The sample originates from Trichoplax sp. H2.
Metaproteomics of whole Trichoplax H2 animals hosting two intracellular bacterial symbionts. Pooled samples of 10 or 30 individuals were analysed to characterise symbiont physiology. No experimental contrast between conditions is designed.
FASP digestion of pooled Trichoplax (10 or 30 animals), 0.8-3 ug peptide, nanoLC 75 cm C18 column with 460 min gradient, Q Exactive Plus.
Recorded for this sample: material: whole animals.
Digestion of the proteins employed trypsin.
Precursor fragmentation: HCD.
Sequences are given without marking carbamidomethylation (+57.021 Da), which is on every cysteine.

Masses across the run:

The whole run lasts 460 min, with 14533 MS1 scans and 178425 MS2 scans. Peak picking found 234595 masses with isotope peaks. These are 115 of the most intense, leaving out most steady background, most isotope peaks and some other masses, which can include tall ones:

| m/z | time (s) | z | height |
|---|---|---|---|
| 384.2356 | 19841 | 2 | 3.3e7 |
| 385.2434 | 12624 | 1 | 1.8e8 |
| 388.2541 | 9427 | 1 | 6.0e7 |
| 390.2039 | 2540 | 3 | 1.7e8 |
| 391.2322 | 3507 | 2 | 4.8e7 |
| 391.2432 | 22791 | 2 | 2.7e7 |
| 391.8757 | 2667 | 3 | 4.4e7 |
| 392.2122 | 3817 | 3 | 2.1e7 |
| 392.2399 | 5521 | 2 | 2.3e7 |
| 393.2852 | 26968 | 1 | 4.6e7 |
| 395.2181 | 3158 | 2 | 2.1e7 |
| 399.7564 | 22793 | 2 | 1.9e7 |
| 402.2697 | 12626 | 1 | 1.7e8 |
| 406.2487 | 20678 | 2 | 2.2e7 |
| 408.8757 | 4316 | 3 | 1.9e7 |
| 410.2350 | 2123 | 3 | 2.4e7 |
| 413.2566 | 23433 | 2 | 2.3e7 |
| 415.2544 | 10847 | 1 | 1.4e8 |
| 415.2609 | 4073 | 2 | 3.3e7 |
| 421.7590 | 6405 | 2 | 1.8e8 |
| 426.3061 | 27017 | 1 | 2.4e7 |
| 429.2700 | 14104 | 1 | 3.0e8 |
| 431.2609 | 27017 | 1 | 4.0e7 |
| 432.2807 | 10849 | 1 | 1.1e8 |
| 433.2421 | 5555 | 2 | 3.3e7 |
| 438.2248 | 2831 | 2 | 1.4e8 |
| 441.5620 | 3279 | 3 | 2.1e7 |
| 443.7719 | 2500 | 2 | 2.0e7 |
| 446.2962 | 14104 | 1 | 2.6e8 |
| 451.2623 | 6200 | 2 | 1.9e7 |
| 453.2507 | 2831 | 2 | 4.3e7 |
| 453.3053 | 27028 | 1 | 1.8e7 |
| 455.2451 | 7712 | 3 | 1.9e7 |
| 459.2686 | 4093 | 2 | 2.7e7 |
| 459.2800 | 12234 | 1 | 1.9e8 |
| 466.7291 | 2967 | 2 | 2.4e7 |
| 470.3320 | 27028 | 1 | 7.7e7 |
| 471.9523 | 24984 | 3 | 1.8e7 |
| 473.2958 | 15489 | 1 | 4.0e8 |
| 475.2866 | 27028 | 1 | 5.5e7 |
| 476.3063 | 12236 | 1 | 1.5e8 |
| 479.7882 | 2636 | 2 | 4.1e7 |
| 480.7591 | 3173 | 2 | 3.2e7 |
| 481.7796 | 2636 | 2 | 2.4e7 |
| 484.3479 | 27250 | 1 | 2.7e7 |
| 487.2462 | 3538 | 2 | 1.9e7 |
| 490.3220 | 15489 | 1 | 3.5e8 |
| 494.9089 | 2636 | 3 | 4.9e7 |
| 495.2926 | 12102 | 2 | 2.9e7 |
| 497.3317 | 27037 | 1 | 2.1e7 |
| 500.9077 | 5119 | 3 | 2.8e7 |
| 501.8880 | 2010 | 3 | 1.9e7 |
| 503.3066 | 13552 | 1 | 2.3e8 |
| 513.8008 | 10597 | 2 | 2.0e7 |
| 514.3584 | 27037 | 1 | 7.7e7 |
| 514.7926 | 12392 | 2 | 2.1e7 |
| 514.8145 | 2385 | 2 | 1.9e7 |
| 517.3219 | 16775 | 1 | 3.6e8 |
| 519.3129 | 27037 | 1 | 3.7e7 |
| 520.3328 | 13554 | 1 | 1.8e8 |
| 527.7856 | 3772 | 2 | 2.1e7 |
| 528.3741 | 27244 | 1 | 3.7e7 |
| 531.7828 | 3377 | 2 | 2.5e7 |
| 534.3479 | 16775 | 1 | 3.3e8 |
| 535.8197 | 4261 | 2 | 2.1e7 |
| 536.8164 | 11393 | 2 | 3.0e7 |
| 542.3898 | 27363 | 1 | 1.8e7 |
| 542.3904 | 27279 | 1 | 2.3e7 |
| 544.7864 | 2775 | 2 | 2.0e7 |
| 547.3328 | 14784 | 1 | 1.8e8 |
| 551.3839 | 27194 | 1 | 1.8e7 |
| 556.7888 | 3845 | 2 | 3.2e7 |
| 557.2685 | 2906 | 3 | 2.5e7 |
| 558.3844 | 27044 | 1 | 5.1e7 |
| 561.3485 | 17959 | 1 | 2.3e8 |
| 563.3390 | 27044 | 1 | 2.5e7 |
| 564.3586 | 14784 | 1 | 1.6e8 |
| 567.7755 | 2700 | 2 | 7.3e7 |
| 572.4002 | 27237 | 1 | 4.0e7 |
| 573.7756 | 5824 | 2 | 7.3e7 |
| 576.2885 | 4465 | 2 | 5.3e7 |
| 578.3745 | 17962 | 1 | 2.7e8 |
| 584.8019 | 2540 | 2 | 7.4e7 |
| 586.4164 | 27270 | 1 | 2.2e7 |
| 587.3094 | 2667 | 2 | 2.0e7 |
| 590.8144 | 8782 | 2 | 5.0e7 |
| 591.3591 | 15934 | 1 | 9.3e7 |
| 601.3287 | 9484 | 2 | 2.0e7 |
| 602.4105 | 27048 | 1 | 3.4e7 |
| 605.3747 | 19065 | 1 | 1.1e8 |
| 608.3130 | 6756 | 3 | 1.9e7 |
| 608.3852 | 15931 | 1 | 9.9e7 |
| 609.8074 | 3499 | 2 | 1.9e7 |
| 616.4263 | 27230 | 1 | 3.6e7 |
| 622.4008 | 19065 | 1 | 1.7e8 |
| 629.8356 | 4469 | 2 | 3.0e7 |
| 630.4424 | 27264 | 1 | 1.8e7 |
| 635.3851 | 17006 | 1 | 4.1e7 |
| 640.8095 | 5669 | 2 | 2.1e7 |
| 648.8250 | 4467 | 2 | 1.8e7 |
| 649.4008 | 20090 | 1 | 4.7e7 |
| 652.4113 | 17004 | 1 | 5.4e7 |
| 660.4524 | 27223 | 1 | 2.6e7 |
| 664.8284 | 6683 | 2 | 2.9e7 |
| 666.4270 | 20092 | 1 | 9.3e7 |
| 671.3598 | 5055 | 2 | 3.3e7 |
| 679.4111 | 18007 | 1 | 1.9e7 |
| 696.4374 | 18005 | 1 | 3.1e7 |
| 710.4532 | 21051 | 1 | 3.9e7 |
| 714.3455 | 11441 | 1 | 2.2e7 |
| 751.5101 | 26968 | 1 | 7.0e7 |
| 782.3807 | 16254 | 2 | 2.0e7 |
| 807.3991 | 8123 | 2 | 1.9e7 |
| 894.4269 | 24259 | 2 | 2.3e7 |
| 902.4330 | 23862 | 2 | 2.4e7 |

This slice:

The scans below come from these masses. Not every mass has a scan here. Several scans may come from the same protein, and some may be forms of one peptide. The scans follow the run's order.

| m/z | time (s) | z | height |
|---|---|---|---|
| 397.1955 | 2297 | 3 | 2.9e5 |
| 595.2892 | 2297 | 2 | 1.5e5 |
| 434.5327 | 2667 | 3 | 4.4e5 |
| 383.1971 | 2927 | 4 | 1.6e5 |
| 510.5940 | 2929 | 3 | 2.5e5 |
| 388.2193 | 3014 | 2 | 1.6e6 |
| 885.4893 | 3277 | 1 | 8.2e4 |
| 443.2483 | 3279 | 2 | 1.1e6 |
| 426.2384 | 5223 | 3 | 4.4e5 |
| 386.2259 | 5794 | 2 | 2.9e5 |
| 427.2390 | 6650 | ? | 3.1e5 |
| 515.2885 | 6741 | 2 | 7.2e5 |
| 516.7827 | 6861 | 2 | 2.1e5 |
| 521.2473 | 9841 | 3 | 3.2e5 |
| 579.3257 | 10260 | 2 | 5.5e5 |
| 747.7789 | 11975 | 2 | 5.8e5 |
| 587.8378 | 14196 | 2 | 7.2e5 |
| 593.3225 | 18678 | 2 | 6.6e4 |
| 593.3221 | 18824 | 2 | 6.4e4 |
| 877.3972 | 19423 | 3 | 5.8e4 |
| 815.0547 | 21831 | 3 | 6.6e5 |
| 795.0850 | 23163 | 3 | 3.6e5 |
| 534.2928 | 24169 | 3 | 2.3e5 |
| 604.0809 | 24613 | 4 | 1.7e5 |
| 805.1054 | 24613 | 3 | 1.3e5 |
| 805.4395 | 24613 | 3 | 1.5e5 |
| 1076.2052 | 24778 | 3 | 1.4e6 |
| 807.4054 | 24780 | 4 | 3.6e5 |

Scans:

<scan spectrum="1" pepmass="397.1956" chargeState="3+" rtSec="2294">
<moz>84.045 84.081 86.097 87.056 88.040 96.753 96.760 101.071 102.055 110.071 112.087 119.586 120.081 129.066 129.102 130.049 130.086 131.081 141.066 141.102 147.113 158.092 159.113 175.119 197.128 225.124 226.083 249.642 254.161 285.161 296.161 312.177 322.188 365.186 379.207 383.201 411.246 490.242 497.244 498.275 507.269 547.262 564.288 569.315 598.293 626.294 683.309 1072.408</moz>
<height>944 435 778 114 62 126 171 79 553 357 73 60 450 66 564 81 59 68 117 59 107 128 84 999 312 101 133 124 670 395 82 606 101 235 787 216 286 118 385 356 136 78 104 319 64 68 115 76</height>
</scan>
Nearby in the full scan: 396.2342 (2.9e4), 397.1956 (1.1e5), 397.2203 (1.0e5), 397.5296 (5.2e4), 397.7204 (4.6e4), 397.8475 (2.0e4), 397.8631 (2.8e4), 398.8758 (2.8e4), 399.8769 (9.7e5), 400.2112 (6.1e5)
Rank 1: RPENEGQGFR
Confidence: 99%
From: Derlin (TRIADDRAFT_23843, B3RVV6, Trichoplax adhaerens)
Peaks accounted for: {"84.045": "E-H2O immonium", "87.056": "N immonium", "101.071": "Q immonium", "102.055": "E immonium", "112.087": "R-NH3 immonium", "120.081": "F immonium", "158.092": "y1-NH3", "175.119": "y1", "254.161": "b2", "322.188": "y2", "379.207": "y3", "383.201": "b3", "490.242": "y4-NH3", "497.244": "b4", "507.269": "y4", "547.262": "y5-NH3", "564.288": "y5", "598.293": "a5", "626.294": "b5", "683.309": "b6"}

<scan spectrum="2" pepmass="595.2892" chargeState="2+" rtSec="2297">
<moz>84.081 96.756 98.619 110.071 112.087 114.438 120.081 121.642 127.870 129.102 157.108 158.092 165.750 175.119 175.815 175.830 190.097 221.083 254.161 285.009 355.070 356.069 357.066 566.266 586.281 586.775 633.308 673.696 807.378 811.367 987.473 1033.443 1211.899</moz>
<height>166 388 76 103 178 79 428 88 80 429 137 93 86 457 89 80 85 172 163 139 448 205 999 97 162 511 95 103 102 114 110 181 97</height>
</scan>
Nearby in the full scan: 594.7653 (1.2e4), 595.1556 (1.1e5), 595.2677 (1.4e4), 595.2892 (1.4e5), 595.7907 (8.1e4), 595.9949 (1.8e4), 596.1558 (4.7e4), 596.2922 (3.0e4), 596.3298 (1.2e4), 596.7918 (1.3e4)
Rank 1: RPENEGQGFR
Confidence: 90%
From: Derlin (TRIADDRAFT_23843, B3RVV6, Trichoplax adhaerens)
Peaks accounted for: {"112.087": "R-NH3 immonium", "120.081": "F immonium", "157.108": "y1-H2O", "158.092": "y1-NH3", "175.119": "y1", "254.161": "b2", "586.281": "prec-H2O++", "586.775": "prec-NH3++", "807.378": "y7", "811.367": "b7"}

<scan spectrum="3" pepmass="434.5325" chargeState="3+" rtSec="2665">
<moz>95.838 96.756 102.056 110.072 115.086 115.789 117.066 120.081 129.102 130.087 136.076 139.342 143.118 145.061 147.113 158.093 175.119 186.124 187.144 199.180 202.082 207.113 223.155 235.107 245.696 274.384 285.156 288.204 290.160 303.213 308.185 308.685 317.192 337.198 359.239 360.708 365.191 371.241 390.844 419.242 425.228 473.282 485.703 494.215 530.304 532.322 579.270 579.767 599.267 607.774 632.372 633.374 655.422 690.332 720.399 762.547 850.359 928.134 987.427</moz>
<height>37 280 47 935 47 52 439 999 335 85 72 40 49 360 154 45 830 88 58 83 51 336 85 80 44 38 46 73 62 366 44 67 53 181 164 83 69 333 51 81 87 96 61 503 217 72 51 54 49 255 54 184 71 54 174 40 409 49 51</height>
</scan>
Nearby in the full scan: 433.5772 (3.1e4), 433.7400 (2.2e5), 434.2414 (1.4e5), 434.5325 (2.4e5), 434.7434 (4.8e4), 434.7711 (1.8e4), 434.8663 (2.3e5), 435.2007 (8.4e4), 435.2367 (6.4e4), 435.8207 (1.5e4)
Rank 1: SGGLHCCGNAIR
Confidence: 99%
From: WASH complex subunit 4 (TRIADDRAFT_24562, B3RUF0, Trichoplax adhaerens)
Peaks accounted for: {"110.072": "H immonium", "117.066": "a2", "145.061": "b2", "158.093": "y1-NH3", "175.119": "y1", "202.082": "b3", "288.204": "y2", "359.239": "y3", "365.191": "GGLH internal", "473.282": "y4", "485.703": "y8-NH3++", "494.215": "y8++", "530.304": "y5", "579.270": "y10++", "579.767": "y10++ M+1", "599.267": "y11-NH3++", "607.774": "y11++", "690.332": "y6", "850.359": "y7", "987.427": "y8"}

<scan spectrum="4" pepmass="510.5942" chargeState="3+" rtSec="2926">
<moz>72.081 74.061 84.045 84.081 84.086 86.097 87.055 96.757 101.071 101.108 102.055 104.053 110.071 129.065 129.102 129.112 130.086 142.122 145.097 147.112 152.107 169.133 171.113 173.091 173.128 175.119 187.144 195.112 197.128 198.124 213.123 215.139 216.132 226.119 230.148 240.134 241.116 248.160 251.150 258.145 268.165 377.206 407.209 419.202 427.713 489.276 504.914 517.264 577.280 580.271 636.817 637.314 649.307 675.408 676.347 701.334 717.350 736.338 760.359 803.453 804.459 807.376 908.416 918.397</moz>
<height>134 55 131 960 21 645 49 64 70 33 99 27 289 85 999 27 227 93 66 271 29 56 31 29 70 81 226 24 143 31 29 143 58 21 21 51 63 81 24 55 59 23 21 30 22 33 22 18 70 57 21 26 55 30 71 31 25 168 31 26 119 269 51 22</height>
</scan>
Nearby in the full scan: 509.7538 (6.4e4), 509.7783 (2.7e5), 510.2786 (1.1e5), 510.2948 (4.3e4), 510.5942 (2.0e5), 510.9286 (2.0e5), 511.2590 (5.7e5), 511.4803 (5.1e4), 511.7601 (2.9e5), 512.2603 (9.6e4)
Rank 1: KELSQMHVAETEK
Confidence: 95%
From: phosphoglycerate mutase (2,3-diphosphoglycerate-independent) (TRIADDRAFT_32533, B3SB43, Trichoplax adhaerens)
Peaks accounted for: {"72.081": "V immonium", "74.061": "y1++", "84.045": "E-H2O immonium", "84.081": "K-NH3 immonium", "86.097": "L/I immonium", "101.071": "Q immonium", "101.108": "a1", "102.055": "E immonium", "104.053": "M immonium", "110.071": "H immonium", "129.102": "y1-H2O", "130.086": "y1-NH3", "147.112": "y1", "230.148": "a2", "240.134": "b2-H2O", "241.116": "b2-NH3", "258.145": "b2", "377.206": "y3", "407.209": "y7++", "419.202": "b7-NH3++", "427.713": "b7++", "504.914": "prec-NH3+++", "577.280": "y5", "580.271": "y10++", "636.817": "y11++", "637.314": "y11++ M+1", "676.347": "y6", "701.334": "y12++", "717.350": "b6"}

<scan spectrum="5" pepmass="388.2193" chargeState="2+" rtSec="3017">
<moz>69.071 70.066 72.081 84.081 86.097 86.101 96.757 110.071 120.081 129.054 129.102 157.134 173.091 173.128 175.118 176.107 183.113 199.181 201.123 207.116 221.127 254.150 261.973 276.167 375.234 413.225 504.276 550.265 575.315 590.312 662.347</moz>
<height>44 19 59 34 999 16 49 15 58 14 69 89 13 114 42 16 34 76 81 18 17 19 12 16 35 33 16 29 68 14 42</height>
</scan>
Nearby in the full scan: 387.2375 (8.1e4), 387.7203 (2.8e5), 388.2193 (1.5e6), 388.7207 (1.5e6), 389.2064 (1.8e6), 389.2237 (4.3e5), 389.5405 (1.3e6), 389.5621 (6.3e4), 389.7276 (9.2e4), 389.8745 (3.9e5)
Rank 1: ISAEVTR
Confidence: 99%
From: SH3 domain-containing protein (TRIADDRAFT_59818, B3S6I6, Trichoplax adhaerens)
Peaks accounted for: {"72.081": "V immonium", "86.097": "L/I immonium", "173.128": "a2", "175.118": "y1", "183.113": "b2-H2O", "201.123": "b2", "254.150": "b3-H2O", "276.167": "y2", "375.234": "y3", "504.276": "y4", "575.315": "y5", "662.347": "y6"}

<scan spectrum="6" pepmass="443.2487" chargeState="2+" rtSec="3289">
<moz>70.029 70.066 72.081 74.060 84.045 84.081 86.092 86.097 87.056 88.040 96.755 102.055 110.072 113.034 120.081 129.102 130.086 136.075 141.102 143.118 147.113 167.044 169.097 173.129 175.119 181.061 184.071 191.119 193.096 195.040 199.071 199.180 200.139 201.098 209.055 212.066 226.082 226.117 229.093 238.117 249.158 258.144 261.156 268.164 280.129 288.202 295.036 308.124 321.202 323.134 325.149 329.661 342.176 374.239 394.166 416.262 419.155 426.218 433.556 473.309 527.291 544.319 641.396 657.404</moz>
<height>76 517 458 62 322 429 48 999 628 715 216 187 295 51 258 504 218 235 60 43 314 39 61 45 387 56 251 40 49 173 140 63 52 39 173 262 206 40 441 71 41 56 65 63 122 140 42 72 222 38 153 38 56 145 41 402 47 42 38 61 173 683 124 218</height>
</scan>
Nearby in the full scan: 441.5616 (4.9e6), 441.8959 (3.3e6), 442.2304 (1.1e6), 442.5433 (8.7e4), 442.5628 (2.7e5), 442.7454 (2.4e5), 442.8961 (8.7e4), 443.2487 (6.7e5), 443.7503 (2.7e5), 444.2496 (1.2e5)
Rank 1: NNLQQLR
Confidence: 98%
From: SH3 domain-containing protein (TRIADDRAFT_59818, B3S6I6, Trichoplax adhaerens)
Peaks accounted for: {"84.045": "Q-NH3 immonium", "86.097": "L/I immonium", "87.056": "a1", "175.119": "y1", "201.098": "a2", "212.066": "b2-NH3", "229.093": "b2", "288.202": "y2", "325.149": "b3-NH3", "342.176": "b3", "416.262": "y3", "527.291": "y4-NH3", "544.319": "y4", "657.404": "y5"}

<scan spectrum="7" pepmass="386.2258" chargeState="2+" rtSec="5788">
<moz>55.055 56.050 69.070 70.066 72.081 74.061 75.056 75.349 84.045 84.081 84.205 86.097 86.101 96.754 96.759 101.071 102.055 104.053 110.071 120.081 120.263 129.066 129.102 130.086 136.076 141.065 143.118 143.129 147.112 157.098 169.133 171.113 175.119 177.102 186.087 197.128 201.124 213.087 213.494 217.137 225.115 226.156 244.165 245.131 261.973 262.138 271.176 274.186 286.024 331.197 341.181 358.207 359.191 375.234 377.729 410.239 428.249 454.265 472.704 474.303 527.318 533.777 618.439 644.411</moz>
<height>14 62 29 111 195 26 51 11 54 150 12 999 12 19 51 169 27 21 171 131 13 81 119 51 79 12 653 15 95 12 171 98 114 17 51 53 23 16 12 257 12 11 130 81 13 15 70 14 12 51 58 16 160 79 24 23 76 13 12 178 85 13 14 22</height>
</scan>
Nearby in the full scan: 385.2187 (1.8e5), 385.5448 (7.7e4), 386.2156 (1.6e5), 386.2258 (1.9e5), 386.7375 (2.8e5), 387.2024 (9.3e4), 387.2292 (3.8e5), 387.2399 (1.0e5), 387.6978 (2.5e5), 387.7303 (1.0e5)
Rank 1: IMVPSPK
Confidence: 99%
From: phosphoglycerate mutase (2,3-diphosphoglycerate-independent) (TRIADDRAFT_32533, B3SB43, Trichoplax adhaerens)
Peaks accounted for: {"70.066": "P immonium", "72.081": "V immonium", "84.081": "K-NH3 immonium", "86.097": "L/I immonium", "104.053": "M immonium", "129.102": "y1-H2O", "130.086": "y1-NH3", "147.112": "y1", "169.133": "VP-CO internal", "197.128": "VP internal", "217.137": "a2", "226.156": "y2-H2O", "244.165": "y2", "245.131": "b2", "331.197": "y3", "410.239": "y4-H2O", "428.249": "y4", "527.318": "y5"}

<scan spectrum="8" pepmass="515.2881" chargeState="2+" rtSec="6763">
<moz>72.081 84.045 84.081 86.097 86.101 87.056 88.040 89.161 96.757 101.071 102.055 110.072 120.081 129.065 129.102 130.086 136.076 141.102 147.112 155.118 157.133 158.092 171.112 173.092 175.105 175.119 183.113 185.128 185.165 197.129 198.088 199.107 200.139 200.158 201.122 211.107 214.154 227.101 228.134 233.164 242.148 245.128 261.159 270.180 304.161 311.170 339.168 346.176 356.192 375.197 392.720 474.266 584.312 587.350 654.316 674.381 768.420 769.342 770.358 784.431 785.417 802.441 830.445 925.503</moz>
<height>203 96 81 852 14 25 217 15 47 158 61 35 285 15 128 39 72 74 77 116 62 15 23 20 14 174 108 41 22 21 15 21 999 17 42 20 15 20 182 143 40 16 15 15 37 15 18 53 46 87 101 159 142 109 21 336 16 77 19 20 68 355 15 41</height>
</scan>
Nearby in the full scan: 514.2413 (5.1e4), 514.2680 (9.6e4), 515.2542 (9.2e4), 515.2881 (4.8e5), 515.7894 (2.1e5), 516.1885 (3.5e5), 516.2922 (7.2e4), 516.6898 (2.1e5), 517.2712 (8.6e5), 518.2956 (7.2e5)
Rank 1: NIQSIVAER
Confidence: 99%
From: SH3 domain-containing protein (TRIADDRAFT_59818, B3S6I6, Trichoplax adhaerens)
Peaks accounted for: {"72.081": "V immonium", "84.045": "E-H2O immonium", "86.097": "L/I immonium", "87.056": "a1", "101.071": "Q immonium", "102.055": "E immonium", "158.092": "y1-NH3", "171.112": "VA internal", "175.119": "y1", "183.113": "SI-H2O internal", "200.139": "a2", "201.122": "SI internal", "211.107": "b2-NH3", "214.154": "IQ-CO internal", "228.134": "b2", "242.148": "IQ internal", "304.161": "y2", "339.168": "b3-NH3", "356.192": "b3", "375.197": "y3", "392.720": "y7-H2O++", "474.266": "y4", "587.350": "y5", "674.381": "y6", "784.431": "y7-H2O", "785.417": "y7-NH3", "802.441": "y7"}

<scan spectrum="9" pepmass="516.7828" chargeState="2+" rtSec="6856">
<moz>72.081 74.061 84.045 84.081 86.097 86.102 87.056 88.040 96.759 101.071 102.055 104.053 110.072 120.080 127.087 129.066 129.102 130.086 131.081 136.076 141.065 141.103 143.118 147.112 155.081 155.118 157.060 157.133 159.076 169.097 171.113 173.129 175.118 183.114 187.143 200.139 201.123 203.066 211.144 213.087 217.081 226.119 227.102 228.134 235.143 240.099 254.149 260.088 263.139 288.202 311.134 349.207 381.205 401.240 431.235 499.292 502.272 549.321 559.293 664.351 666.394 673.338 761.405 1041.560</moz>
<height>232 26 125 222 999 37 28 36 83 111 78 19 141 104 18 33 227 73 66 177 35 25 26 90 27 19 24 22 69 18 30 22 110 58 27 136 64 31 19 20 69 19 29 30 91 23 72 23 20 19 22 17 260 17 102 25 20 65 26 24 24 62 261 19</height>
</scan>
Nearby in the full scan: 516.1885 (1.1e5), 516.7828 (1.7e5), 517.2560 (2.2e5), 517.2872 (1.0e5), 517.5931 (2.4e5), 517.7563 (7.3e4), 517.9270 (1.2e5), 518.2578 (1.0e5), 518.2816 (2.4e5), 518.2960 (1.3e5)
Rank 1: ASLPDSLTTK
Confidence: 99%
From: RRM domain-containing protein (TRIADDRAFT_53710, B3RPY3, Trichoplax adhaerens)
Peaks accounted for: {"74.061": "T immonium", "84.081": "K-NH3 immonium", "86.097": "L/I immonium", "88.040": "D immonium", "129.102": "y1-H2O", "130.086": "y1-NH3", "131.081": "a2", "141.065": "b2-H2O", "147.112": "y1", "159.076": "b2", "173.129": "SL-CO internal", "183.114": "SL-H2O internal", "201.123": "SL internal", "203.066": "DS internal", "211.144": "LP internal", "213.087": "PD internal", "254.149": "b3-H2O", "349.207": "y3", "381.205": "y7++", "549.321": "y5", "664.351": "y6", "761.405": "y7"}

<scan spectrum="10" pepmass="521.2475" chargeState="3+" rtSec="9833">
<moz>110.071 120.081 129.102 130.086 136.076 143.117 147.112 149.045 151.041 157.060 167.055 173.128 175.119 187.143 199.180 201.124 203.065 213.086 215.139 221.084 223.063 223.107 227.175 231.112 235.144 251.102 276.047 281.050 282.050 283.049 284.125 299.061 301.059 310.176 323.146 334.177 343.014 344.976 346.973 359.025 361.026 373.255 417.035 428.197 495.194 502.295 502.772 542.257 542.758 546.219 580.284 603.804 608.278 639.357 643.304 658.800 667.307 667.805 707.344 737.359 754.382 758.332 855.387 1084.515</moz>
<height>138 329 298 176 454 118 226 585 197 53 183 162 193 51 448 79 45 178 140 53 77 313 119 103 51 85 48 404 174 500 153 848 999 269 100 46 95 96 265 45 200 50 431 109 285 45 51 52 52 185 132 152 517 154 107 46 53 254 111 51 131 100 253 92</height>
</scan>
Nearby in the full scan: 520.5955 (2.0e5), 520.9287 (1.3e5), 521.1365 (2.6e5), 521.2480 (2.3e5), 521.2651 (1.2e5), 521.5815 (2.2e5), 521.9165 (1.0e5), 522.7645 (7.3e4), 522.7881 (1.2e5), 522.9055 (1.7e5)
Rank 1: NAHGDIVPDAFDYK
Confidence: 99%
From: SH3 domain-containing protein (TRIADDRAFT_59818, B3S6I6, Trichoplax adhaerens)
Peaks accounted for: {"110.071": "H immonium", "120.081": "F immonium", "129.102": "y1-H2O", "130.086": "y1-NH3", "136.076": "Y immonium", "147.112": "y1", "284.125": "PDA internal", "310.176": "y2", "323.146": "b3", "428.197": "y7++", "495.194": "b5", "546.219": "PDAFD internal", "580.284": "a6", "608.278": "b6", "643.304": "y5", "707.344": "b7", "758.332": "y6", "855.387": "y7"}

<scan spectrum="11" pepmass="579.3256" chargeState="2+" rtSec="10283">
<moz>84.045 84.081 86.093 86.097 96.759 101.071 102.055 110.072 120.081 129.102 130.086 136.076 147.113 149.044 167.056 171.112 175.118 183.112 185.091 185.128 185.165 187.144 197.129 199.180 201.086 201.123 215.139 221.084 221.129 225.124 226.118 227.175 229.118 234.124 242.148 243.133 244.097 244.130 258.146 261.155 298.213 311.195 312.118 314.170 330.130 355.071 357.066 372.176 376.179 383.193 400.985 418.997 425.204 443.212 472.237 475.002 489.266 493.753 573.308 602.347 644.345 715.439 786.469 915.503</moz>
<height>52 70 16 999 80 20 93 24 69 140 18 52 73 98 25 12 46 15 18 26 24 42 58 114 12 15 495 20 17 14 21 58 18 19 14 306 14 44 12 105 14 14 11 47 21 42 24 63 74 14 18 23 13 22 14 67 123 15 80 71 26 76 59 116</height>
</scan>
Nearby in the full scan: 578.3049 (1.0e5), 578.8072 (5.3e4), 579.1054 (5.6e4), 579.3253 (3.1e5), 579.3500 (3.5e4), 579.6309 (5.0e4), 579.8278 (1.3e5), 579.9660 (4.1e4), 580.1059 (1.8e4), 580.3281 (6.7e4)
Rank 1: LEEALILDNK
Confidence: 99%
From: SH3 domain-containing protein (TRIADDRAFT_59818, B3S6I6, Trichoplax adhaerens)
Peaks accounted for: {"84.045": "E-H2O immonium", "84.081": "K-NH3 immonium", "86.097": "L/I immonium", "102.055": "E immonium", "129.102": "y1-H2O", "130.086": "y1-NH3", "147.113": "y1", "185.128": "AL internal", "199.180": "LI-CO internal", "201.086": "EA internal", "201.123": "LD-CO internal", "215.139": "a2", "225.124": "b2-H2O", "227.175": "LI internal", "229.118": "LD internal", "243.133": "b2", "244.130": "y2-NH3", "261.155": "y2", "298.213": "ALI internal", "312.118": "EEA-H2O internal", "314.170": "EAL internal", "330.130": "EEA internal", "372.176": "b3", "376.179": "y3", "425.204": "b4-H2O", "443.212": "b4", "472.237": "y4-NH3", "489.266": "y4", "602.347": "y5", "715.439": "y6", "786.469": "y7", "915.503": "y8"}

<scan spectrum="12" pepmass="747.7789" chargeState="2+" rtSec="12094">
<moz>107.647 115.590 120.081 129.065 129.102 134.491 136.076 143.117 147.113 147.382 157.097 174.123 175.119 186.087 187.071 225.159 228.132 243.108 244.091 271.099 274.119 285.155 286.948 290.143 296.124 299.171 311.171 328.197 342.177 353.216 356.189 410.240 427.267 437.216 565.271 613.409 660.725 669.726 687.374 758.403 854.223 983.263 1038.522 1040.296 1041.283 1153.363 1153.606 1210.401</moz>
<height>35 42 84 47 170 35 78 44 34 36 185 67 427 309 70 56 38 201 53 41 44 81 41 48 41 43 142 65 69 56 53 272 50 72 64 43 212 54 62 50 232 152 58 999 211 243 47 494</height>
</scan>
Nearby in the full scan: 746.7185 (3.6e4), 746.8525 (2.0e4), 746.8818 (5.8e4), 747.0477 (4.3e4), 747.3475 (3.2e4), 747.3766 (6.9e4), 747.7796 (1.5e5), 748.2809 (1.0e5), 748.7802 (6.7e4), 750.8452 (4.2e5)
Rank 1: none found

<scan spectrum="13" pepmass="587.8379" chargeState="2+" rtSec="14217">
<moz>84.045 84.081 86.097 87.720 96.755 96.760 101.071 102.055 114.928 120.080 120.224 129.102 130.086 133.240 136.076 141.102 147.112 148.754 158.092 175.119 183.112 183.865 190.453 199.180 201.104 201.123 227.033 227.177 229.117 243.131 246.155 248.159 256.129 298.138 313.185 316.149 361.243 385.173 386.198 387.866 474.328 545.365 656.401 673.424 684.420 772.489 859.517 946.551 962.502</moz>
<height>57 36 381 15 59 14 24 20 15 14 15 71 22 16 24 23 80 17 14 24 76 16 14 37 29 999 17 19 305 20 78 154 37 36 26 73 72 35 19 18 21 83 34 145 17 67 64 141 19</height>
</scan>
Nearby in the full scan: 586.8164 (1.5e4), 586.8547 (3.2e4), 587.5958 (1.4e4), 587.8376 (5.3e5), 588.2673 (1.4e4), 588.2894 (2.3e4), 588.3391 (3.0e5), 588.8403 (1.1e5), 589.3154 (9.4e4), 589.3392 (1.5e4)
Rank 1: DLSSVQALITK
Confidence: 99%
From: SH3 domain-containing protein (TRIADDRAFT_59818, B3S6I6, Trichoplax adhaerens)
Peaks accounted for: {"84.045": "Q-NH3 immonium", "84.081": "K-NH3 immonium", "86.097": "L/I immonium", "101.071": "Q immonium", "129.102": "y1-H2O", "130.086": "y1-NH3", "147.112": "y1", "201.123": "a2", "229.117": "b2", "248.159": "y2", "298.138": "b3-H2O", "313.185": "QAL internal", "316.149": "b3", "361.243": "y3", "385.173": "b4-H2O", "474.328": "y4", "545.365": "y5", "656.401": "y6-NH3", "673.424": "y6", "772.489": "y7", "859.517": "y8", "946.551": "y9"}

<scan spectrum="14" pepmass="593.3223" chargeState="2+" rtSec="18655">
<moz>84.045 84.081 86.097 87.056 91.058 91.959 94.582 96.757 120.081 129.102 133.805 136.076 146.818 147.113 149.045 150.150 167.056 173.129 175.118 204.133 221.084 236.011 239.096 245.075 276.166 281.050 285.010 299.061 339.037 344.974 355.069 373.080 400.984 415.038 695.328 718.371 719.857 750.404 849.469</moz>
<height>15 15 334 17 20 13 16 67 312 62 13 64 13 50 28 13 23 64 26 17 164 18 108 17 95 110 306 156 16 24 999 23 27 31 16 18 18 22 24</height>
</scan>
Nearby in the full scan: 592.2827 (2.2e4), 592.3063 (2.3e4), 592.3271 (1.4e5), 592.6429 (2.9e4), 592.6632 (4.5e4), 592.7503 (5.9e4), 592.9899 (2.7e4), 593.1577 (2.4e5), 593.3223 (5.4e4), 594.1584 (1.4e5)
Rank 1: KFEHAVQQAK
Confidence: 60%
From: Cytochrome P450 (TRIADDRAFT_24848, B3RYN0, Trichoplax adhaerens), if the peptide is right
Peaks accounted for: {"84.045": "E-H2O immonium", "84.081": "K-NH3 immonium", "120.081": "F immonium", "129.102": "y1-H2O", "147.113": "y1", "276.166": "b2"}

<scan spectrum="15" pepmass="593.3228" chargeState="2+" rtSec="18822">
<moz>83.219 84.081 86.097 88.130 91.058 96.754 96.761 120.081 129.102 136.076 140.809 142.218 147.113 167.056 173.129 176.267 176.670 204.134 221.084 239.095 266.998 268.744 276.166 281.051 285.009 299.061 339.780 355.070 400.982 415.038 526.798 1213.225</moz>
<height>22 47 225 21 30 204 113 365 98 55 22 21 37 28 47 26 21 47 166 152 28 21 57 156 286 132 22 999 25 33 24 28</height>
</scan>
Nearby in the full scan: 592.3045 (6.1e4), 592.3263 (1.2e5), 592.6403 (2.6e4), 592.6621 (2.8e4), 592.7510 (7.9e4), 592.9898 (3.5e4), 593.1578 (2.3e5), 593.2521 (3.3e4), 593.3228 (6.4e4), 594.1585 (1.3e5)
Rank 1: KFEHAVQQAK
Confidence: 60%
From: Cytochrome P450 (TRIADDRAFT_24848, B3RYN0, Trichoplax adhaerens), if the peptide is right
Peaks accounted for: {"84.081": "K-NH3 immonium", "120.081": "F immonium", "129.102": "y1-H2O", "147.113": "y1", "276.166": "b2"}

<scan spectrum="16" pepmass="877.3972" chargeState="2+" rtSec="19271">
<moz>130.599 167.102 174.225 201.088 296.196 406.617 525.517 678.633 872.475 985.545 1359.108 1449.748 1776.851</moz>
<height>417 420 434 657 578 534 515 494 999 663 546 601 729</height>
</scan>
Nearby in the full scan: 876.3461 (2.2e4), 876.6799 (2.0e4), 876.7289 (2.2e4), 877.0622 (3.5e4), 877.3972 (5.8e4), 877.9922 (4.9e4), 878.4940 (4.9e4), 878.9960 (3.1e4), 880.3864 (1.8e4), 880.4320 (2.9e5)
Rank 1: AEQEQREREEFM(ox)R
Confidence: 35%
From: Sfi1 spindle body domain-containing protein (TRIADDRAFT_56008, B3RTQ4, Trichoplax adhaerens), if the peptide is right
Peaks accounted for: {"201.088": "b2"}

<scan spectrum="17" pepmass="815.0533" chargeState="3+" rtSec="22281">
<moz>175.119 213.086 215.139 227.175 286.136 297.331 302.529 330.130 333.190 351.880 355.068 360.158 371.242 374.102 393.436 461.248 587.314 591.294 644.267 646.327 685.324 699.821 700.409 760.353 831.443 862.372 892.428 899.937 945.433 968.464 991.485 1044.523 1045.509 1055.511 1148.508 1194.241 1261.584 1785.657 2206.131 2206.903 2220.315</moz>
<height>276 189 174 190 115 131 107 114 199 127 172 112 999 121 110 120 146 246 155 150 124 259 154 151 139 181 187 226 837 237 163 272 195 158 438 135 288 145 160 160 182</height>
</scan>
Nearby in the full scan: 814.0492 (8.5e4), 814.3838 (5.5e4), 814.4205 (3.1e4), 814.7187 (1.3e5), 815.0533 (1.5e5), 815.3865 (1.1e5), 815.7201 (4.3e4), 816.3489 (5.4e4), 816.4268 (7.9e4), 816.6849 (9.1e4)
Rank 1: KASAFNSWYENAEEDLTDPVR as its M+1 isotope
Confidence: 80%
From: SH3 domain-containing protein (TRIADDRAFT_59818, B3S6I6, Trichoplax adhaerens), if the peptide is right
Peaks accounted for: {"175.119": "y1", "330.130": "AEE internal", "371.242": "y3", "587.314": "y5", "685.324": "b12++", "700.409": "y6", "892.428": "b8", "1055.511": "b9", "1148.508": "y20-H2O++"}

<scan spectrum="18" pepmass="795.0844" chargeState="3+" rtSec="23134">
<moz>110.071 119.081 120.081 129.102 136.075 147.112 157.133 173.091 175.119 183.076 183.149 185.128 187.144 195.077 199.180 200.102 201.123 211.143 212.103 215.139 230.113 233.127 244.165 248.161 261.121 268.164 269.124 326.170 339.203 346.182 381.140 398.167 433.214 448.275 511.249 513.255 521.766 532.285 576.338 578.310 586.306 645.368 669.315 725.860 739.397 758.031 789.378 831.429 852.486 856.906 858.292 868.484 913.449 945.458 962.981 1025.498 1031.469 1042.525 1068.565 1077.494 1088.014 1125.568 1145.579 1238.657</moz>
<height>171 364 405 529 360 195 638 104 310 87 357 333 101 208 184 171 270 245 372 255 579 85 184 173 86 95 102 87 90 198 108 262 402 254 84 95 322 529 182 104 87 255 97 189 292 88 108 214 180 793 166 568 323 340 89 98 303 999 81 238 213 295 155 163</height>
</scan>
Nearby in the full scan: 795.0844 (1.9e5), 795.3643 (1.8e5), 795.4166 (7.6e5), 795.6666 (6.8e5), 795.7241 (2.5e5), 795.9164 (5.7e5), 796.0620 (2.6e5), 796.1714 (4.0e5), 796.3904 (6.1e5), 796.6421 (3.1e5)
Rank 1: ALTADGDKPYIIGSELYQSLTK
Confidence: 90%
From: SH3 domain-containing protein (TRIADDRAFT_59818, B3S6I6, Trichoplax adhaerens)
Peaks accounted for: {"129.102": "y1-H2O", "136.075": "Y immonium", "147.112": "y1", "157.133": "a2", "185.128": "b2", "248.161": "y2", "268.164": "b3-H2O", "339.203": "b4-H2O", "448.275": "y4", "511.249": "b6-H2O", "576.338": "y5", "739.397": "y6", "852.486": "y7", "1068.565": "y9", "1125.568": "y10", "1145.579": "b11", "1238.657": "y11"}

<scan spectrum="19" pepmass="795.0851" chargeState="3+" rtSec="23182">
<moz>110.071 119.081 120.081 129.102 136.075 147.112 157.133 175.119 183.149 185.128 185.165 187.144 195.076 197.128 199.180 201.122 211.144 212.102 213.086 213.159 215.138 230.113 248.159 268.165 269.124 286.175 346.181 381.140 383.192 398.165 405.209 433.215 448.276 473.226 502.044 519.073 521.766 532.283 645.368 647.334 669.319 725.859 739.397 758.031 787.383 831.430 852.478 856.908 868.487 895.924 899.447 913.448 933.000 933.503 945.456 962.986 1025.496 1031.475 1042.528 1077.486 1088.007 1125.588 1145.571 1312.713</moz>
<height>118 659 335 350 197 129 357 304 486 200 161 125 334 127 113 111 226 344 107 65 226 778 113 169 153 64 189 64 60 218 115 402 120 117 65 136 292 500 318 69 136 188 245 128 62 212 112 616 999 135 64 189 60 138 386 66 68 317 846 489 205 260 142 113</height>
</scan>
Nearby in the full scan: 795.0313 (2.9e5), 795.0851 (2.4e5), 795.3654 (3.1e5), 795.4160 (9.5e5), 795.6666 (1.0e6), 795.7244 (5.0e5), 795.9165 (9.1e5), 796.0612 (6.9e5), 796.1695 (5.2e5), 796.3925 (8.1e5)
Same precursor as scan 18. The peaks in common include that scan's b2, b11, y1, y2, y4, y6 and y7.
Rank 1: ALTADGDKPYIIGSELYQSLTK
Confidence: 90%
From: SH3 domain-containing protein (TRIADDRAFT_59818, B3S6I6, Trichoplax adhaerens)
Peaks accounted for: {"129.102": "y1-H2O", "136.075": "Y immonium", "147.112": "y1", "157.133": "a2", "185.128": "b2", "248.159": "y2", "268.165": "b3-H2O", "286.175": "b3", "448.276": "y4", "739.397": "y6", "852.478": "y7", "1145.571": "b11"}

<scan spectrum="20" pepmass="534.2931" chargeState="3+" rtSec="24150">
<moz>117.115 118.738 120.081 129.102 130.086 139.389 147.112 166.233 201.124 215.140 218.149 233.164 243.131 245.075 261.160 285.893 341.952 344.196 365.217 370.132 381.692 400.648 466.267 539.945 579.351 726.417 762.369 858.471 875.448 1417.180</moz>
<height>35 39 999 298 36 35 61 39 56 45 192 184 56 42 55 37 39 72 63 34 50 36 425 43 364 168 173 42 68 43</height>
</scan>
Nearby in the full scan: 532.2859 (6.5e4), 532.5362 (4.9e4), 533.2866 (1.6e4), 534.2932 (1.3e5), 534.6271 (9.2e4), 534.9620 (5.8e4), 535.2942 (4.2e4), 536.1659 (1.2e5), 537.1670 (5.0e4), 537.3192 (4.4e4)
Rank 1: FKELEDLFLTFAK
Confidence: 99%
From: SH3 domain-containing protein (TRIADDRAFT_59818, B3S6I6, Trichoplax adhaerens)
Peaks accounted for: {"120.081": "F immonium", "129.102": "y1-H2O", "130.086": "y1-NH3", "147.112": "y1", "201.124": "y2-NH3", "215.140": "LT internal", "218.149": "y2", "233.164": "LF-CO internal", "245.075": "ED internal", "261.160": "LF internal", "365.217": "y3", "381.692": "b6++", "466.267": "y4", "579.351": "y5", "726.417": "y6", "762.369": "b6", "875.448": "b7"}

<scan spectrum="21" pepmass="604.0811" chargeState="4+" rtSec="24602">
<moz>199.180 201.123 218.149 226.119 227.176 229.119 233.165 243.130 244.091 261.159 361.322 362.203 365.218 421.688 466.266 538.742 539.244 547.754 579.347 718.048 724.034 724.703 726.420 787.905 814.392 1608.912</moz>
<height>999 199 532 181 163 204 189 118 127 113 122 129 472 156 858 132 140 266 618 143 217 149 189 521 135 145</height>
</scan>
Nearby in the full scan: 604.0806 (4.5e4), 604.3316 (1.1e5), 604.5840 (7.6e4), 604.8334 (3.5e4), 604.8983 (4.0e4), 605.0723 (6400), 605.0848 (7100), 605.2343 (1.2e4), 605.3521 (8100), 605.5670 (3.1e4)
Relative to scan 20, the neutral mass is about 812.44 Da heavier. Shared peaks include that scan's y2, y3, y4, y5 and y6. Shifted by that mass, divided by the ion's charge: scan 20's b6++ to 787.905 (b13++ here).
Rank 1: LLQSQDKFKELEDLFLTFAK
Confidence: 90%
From: SH3 domain-containing protein (TRIADDRAFT_59818, B3S6I6, Trichoplax adhaerens)
Peaks accounted for: {"199.180": "a2", "201.123": "y2-NH3", "218.149": "y2", "227.176": "b2", "229.119": "DL internal", "233.165": "LF-CO internal", "244.091": "QD internal", "261.159": "LF internal", "365.218": "y3", "466.266": "y4", "579.347": "y5", "726.420": "y6", "787.905": "b13++"}

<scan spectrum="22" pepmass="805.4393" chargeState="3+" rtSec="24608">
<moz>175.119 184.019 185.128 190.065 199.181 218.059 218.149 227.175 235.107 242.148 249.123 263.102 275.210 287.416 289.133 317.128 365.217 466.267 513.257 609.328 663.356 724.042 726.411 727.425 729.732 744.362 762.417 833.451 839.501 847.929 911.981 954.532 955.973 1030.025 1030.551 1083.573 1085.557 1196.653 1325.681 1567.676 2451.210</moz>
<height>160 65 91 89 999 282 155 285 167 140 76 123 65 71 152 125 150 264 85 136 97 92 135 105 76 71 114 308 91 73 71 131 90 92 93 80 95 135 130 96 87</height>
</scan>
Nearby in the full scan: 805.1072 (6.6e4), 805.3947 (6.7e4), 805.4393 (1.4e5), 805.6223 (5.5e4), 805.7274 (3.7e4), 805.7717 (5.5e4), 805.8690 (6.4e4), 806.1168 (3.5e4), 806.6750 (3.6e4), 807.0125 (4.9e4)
Rank 1: LLQSQDKFKELEDLFLTFAK as its M+1 isotope
Confidence: 99%
From: SH3 domain-containing protein (TRIADDRAFT_59818, B3S6I6, Trichoplax adhaerens)
Peaks accounted for: {"199.181": "a2", "218.149": "y2", "227.175": "b2", "242.148": "LQ internal", "249.123": "TF internal", "365.217": "y3", "466.267": "y4", "609.328": "b10++", "663.356": "y11++", "726.411": "y6", "839.501": "y7", "954.532": "y8", "1030.025": "y17++", "1083.573": "y9", "1085.557": "y18-NH3++", "1196.653": "y10", "1325.681": "y11"}

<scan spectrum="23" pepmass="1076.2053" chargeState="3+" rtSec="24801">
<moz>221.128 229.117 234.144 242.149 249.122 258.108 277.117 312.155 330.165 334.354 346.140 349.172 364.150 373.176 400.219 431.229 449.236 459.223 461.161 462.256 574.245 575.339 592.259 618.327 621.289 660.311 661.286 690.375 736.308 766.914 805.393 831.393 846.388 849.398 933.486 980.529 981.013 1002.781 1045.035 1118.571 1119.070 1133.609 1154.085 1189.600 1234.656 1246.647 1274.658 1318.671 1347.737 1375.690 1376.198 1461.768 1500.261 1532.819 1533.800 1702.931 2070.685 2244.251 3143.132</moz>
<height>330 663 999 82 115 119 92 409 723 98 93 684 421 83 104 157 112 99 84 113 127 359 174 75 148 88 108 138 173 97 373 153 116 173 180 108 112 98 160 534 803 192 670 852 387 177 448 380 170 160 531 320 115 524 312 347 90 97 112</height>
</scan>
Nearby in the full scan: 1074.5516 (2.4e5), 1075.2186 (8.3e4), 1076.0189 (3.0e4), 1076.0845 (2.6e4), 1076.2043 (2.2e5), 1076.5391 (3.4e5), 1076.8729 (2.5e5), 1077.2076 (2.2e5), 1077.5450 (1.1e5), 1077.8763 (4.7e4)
Rank 1: LDTFDSGLAAFEQEGIANLTSLKDDLIDSK
Confidence: 99%
From: SH3 domain-containing protein (TRIADDRAFT_59818, B3S6I6, Trichoplax adhaerens)
Peaks accounted for: {"221.128": "TF-CO internal", "229.117": "b2", "234.144": "y2", "242.149": "GLA internal", "249.122": "TF internal", "258.108": "EQ internal", "277.117": "FE internal", "312.155": "b3-H2O", "330.165": "b3", "346.140": "DTF-H2O internal", "349.172": "y3", "364.150": "DTF internal", "400.219": "ANLT internal", "459.223": "b4-H2O", "462.256": "y4", "574.245": "b5-H2O", "575.339": "y5", "592.259": "b5", "661.286": "b6-H2O", "690.375": "y6", "736.308": "b7", "766.914": "y14++", "805.393": "y7", "831.393": "b8-H2O", "849.398": "b8", "933.486": "y8", "980.529": "y18++", "1045.035": "y19++", "1118.571": "y20++", "1119.070": "y20++ M+1", "1133.609": "y10", "1154.085": "y21++", "1189.600": "y22++", "1234.656": "y11", "1274.658": "y24++", "1347.737": "y12", "1375.690": "y26++", "1461.768": "y13", "1532.819": "y14", "1702.931": "y16"}

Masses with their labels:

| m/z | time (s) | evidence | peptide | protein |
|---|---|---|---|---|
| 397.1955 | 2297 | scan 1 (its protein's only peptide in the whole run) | RPENEGQGFR | Derlin (B3RVV6) (rests on one peptide) |
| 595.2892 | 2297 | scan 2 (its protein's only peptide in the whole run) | RPENEGQGFR | Derlin (B3RVV6) (rests on one peptide) |
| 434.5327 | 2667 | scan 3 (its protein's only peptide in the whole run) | SGGLHCCGNAIR | WASH complex subunit 4 (B3RUF0) (rests on one peptide) |
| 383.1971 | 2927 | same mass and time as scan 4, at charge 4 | KELSQMHVAETEK | phosphoglycerate mutase (2,3-diphosphoglycerate-independent) (B3SB43) |
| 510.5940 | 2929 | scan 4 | KELSQMHVAETEK | phosphoglycerate mutase (2,3-diphosphoglycerate-independent) (B3SB43) |
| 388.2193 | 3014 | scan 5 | ISAEVTR | SH3 domain-containing protein (B3S6I6) |
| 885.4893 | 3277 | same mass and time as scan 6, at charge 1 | NNLQQLR | SH3 domain-containing protein (B3S6I6) |
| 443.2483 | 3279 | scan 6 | NNLQQLR | SH3 domain-containing protein (B3S6I6) |
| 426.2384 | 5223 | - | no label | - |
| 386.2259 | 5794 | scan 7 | IMVPSPK | phosphoglycerate mutase (2,3-diphosphoglycerate-independent) (B3SB43) |
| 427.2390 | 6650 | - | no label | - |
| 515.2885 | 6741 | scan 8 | NIQSIVAER | SH3 domain-containing protein (B3S6I6) |
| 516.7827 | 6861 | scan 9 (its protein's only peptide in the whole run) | ASLPDSLTTK | RRM domain-containing protein (B3RPY3) (rests on one peptide) |
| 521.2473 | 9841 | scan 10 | NAHGDIVPDAFDYK | SH3 domain-containing protein (B3S6I6) |
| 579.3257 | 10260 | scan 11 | LEEALILDNK | SH3 domain-containing protein (B3S6I6) |
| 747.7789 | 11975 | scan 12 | no label | - |
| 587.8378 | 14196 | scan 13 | DLSSVQALITK | SH3 domain-containing protein (B3S6I6) |
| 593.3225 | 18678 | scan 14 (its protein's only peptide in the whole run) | KFEHAVQQAK (uncertain) | Cytochrome P450 (B3RYN0), if the peptide is right (rests on one peptide) |
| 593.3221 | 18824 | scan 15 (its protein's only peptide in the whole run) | KFEHAVQQAK (uncertain) | Cytochrome P450 (B3RYN0), if the peptide is right (rests on one peptide) |
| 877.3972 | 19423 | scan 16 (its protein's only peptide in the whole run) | AEQEQREREEFM(ox)R (only a guess) | Sfi1 spindle body domain-containing protein (B3RTQ4), if the peptide is right (rests on one peptide) |
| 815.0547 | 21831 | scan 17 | KASAFNSWYENAEEDLTDPVR as its M+1 isotope (uncertain) | SH3 domain-containing protein (B3S6I6), if the peptide is right |
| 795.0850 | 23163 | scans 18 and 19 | ALTADGDKPYIIGSELYQSLTK | SH3 domain-containing protein (B3S6I6) |
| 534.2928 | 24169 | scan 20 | FKELEDLFLTFAK | SH3 domain-containing protein (B3S6I6) |
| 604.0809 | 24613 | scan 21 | LLQSQDKFKELEDLFLTFAK | SH3 domain-containing protein (B3S6I6) |
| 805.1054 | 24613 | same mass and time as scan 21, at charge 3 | LLQSQDKFKELEDLFLTFAK | SH3 domain-containing protein (B3S6I6) |
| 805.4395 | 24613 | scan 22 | LLQSQDKFKELEDLFLTFAK as its M+1 isotope | SH3 domain-containing protein (B3S6I6) |
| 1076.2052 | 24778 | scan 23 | LDTFDSGLAAFEQEGIANLTSLKDDLIDSK | SH3 domain-containing protein (B3S6I6) |
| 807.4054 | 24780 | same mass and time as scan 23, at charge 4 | LDTFDSGLAAFEQEGIANLTSLKDDLIDSK | SH3 domain-containing protein (B3S6I6) |

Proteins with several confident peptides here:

- Scans 4 and 7: 2 peptides of phosphoglycerate mutase (2,3-diphosphoglycerate-independent) (TRIADDRAFT_32533, B3SB43, Trichoplax adhaerens). These scans cover residues 325-337 and 359-365 of its 513 residues.
- Scans 5, 6, 8, 10, 11, 13, 18, 19, 20, 21, 22 and 23: 10 peptides of SH3 domain-containing protein (TRIADDRAFT_59818, B3S6I6, Trichoplax adhaerens). These scans cover residues 1953-1993, 2025-2044, 2091-2097, 2127-2135, 2191-2197, 2212-2221, 2355-2376 and 2391-2404 of its 2413 residues. Scan 17 may belong here too.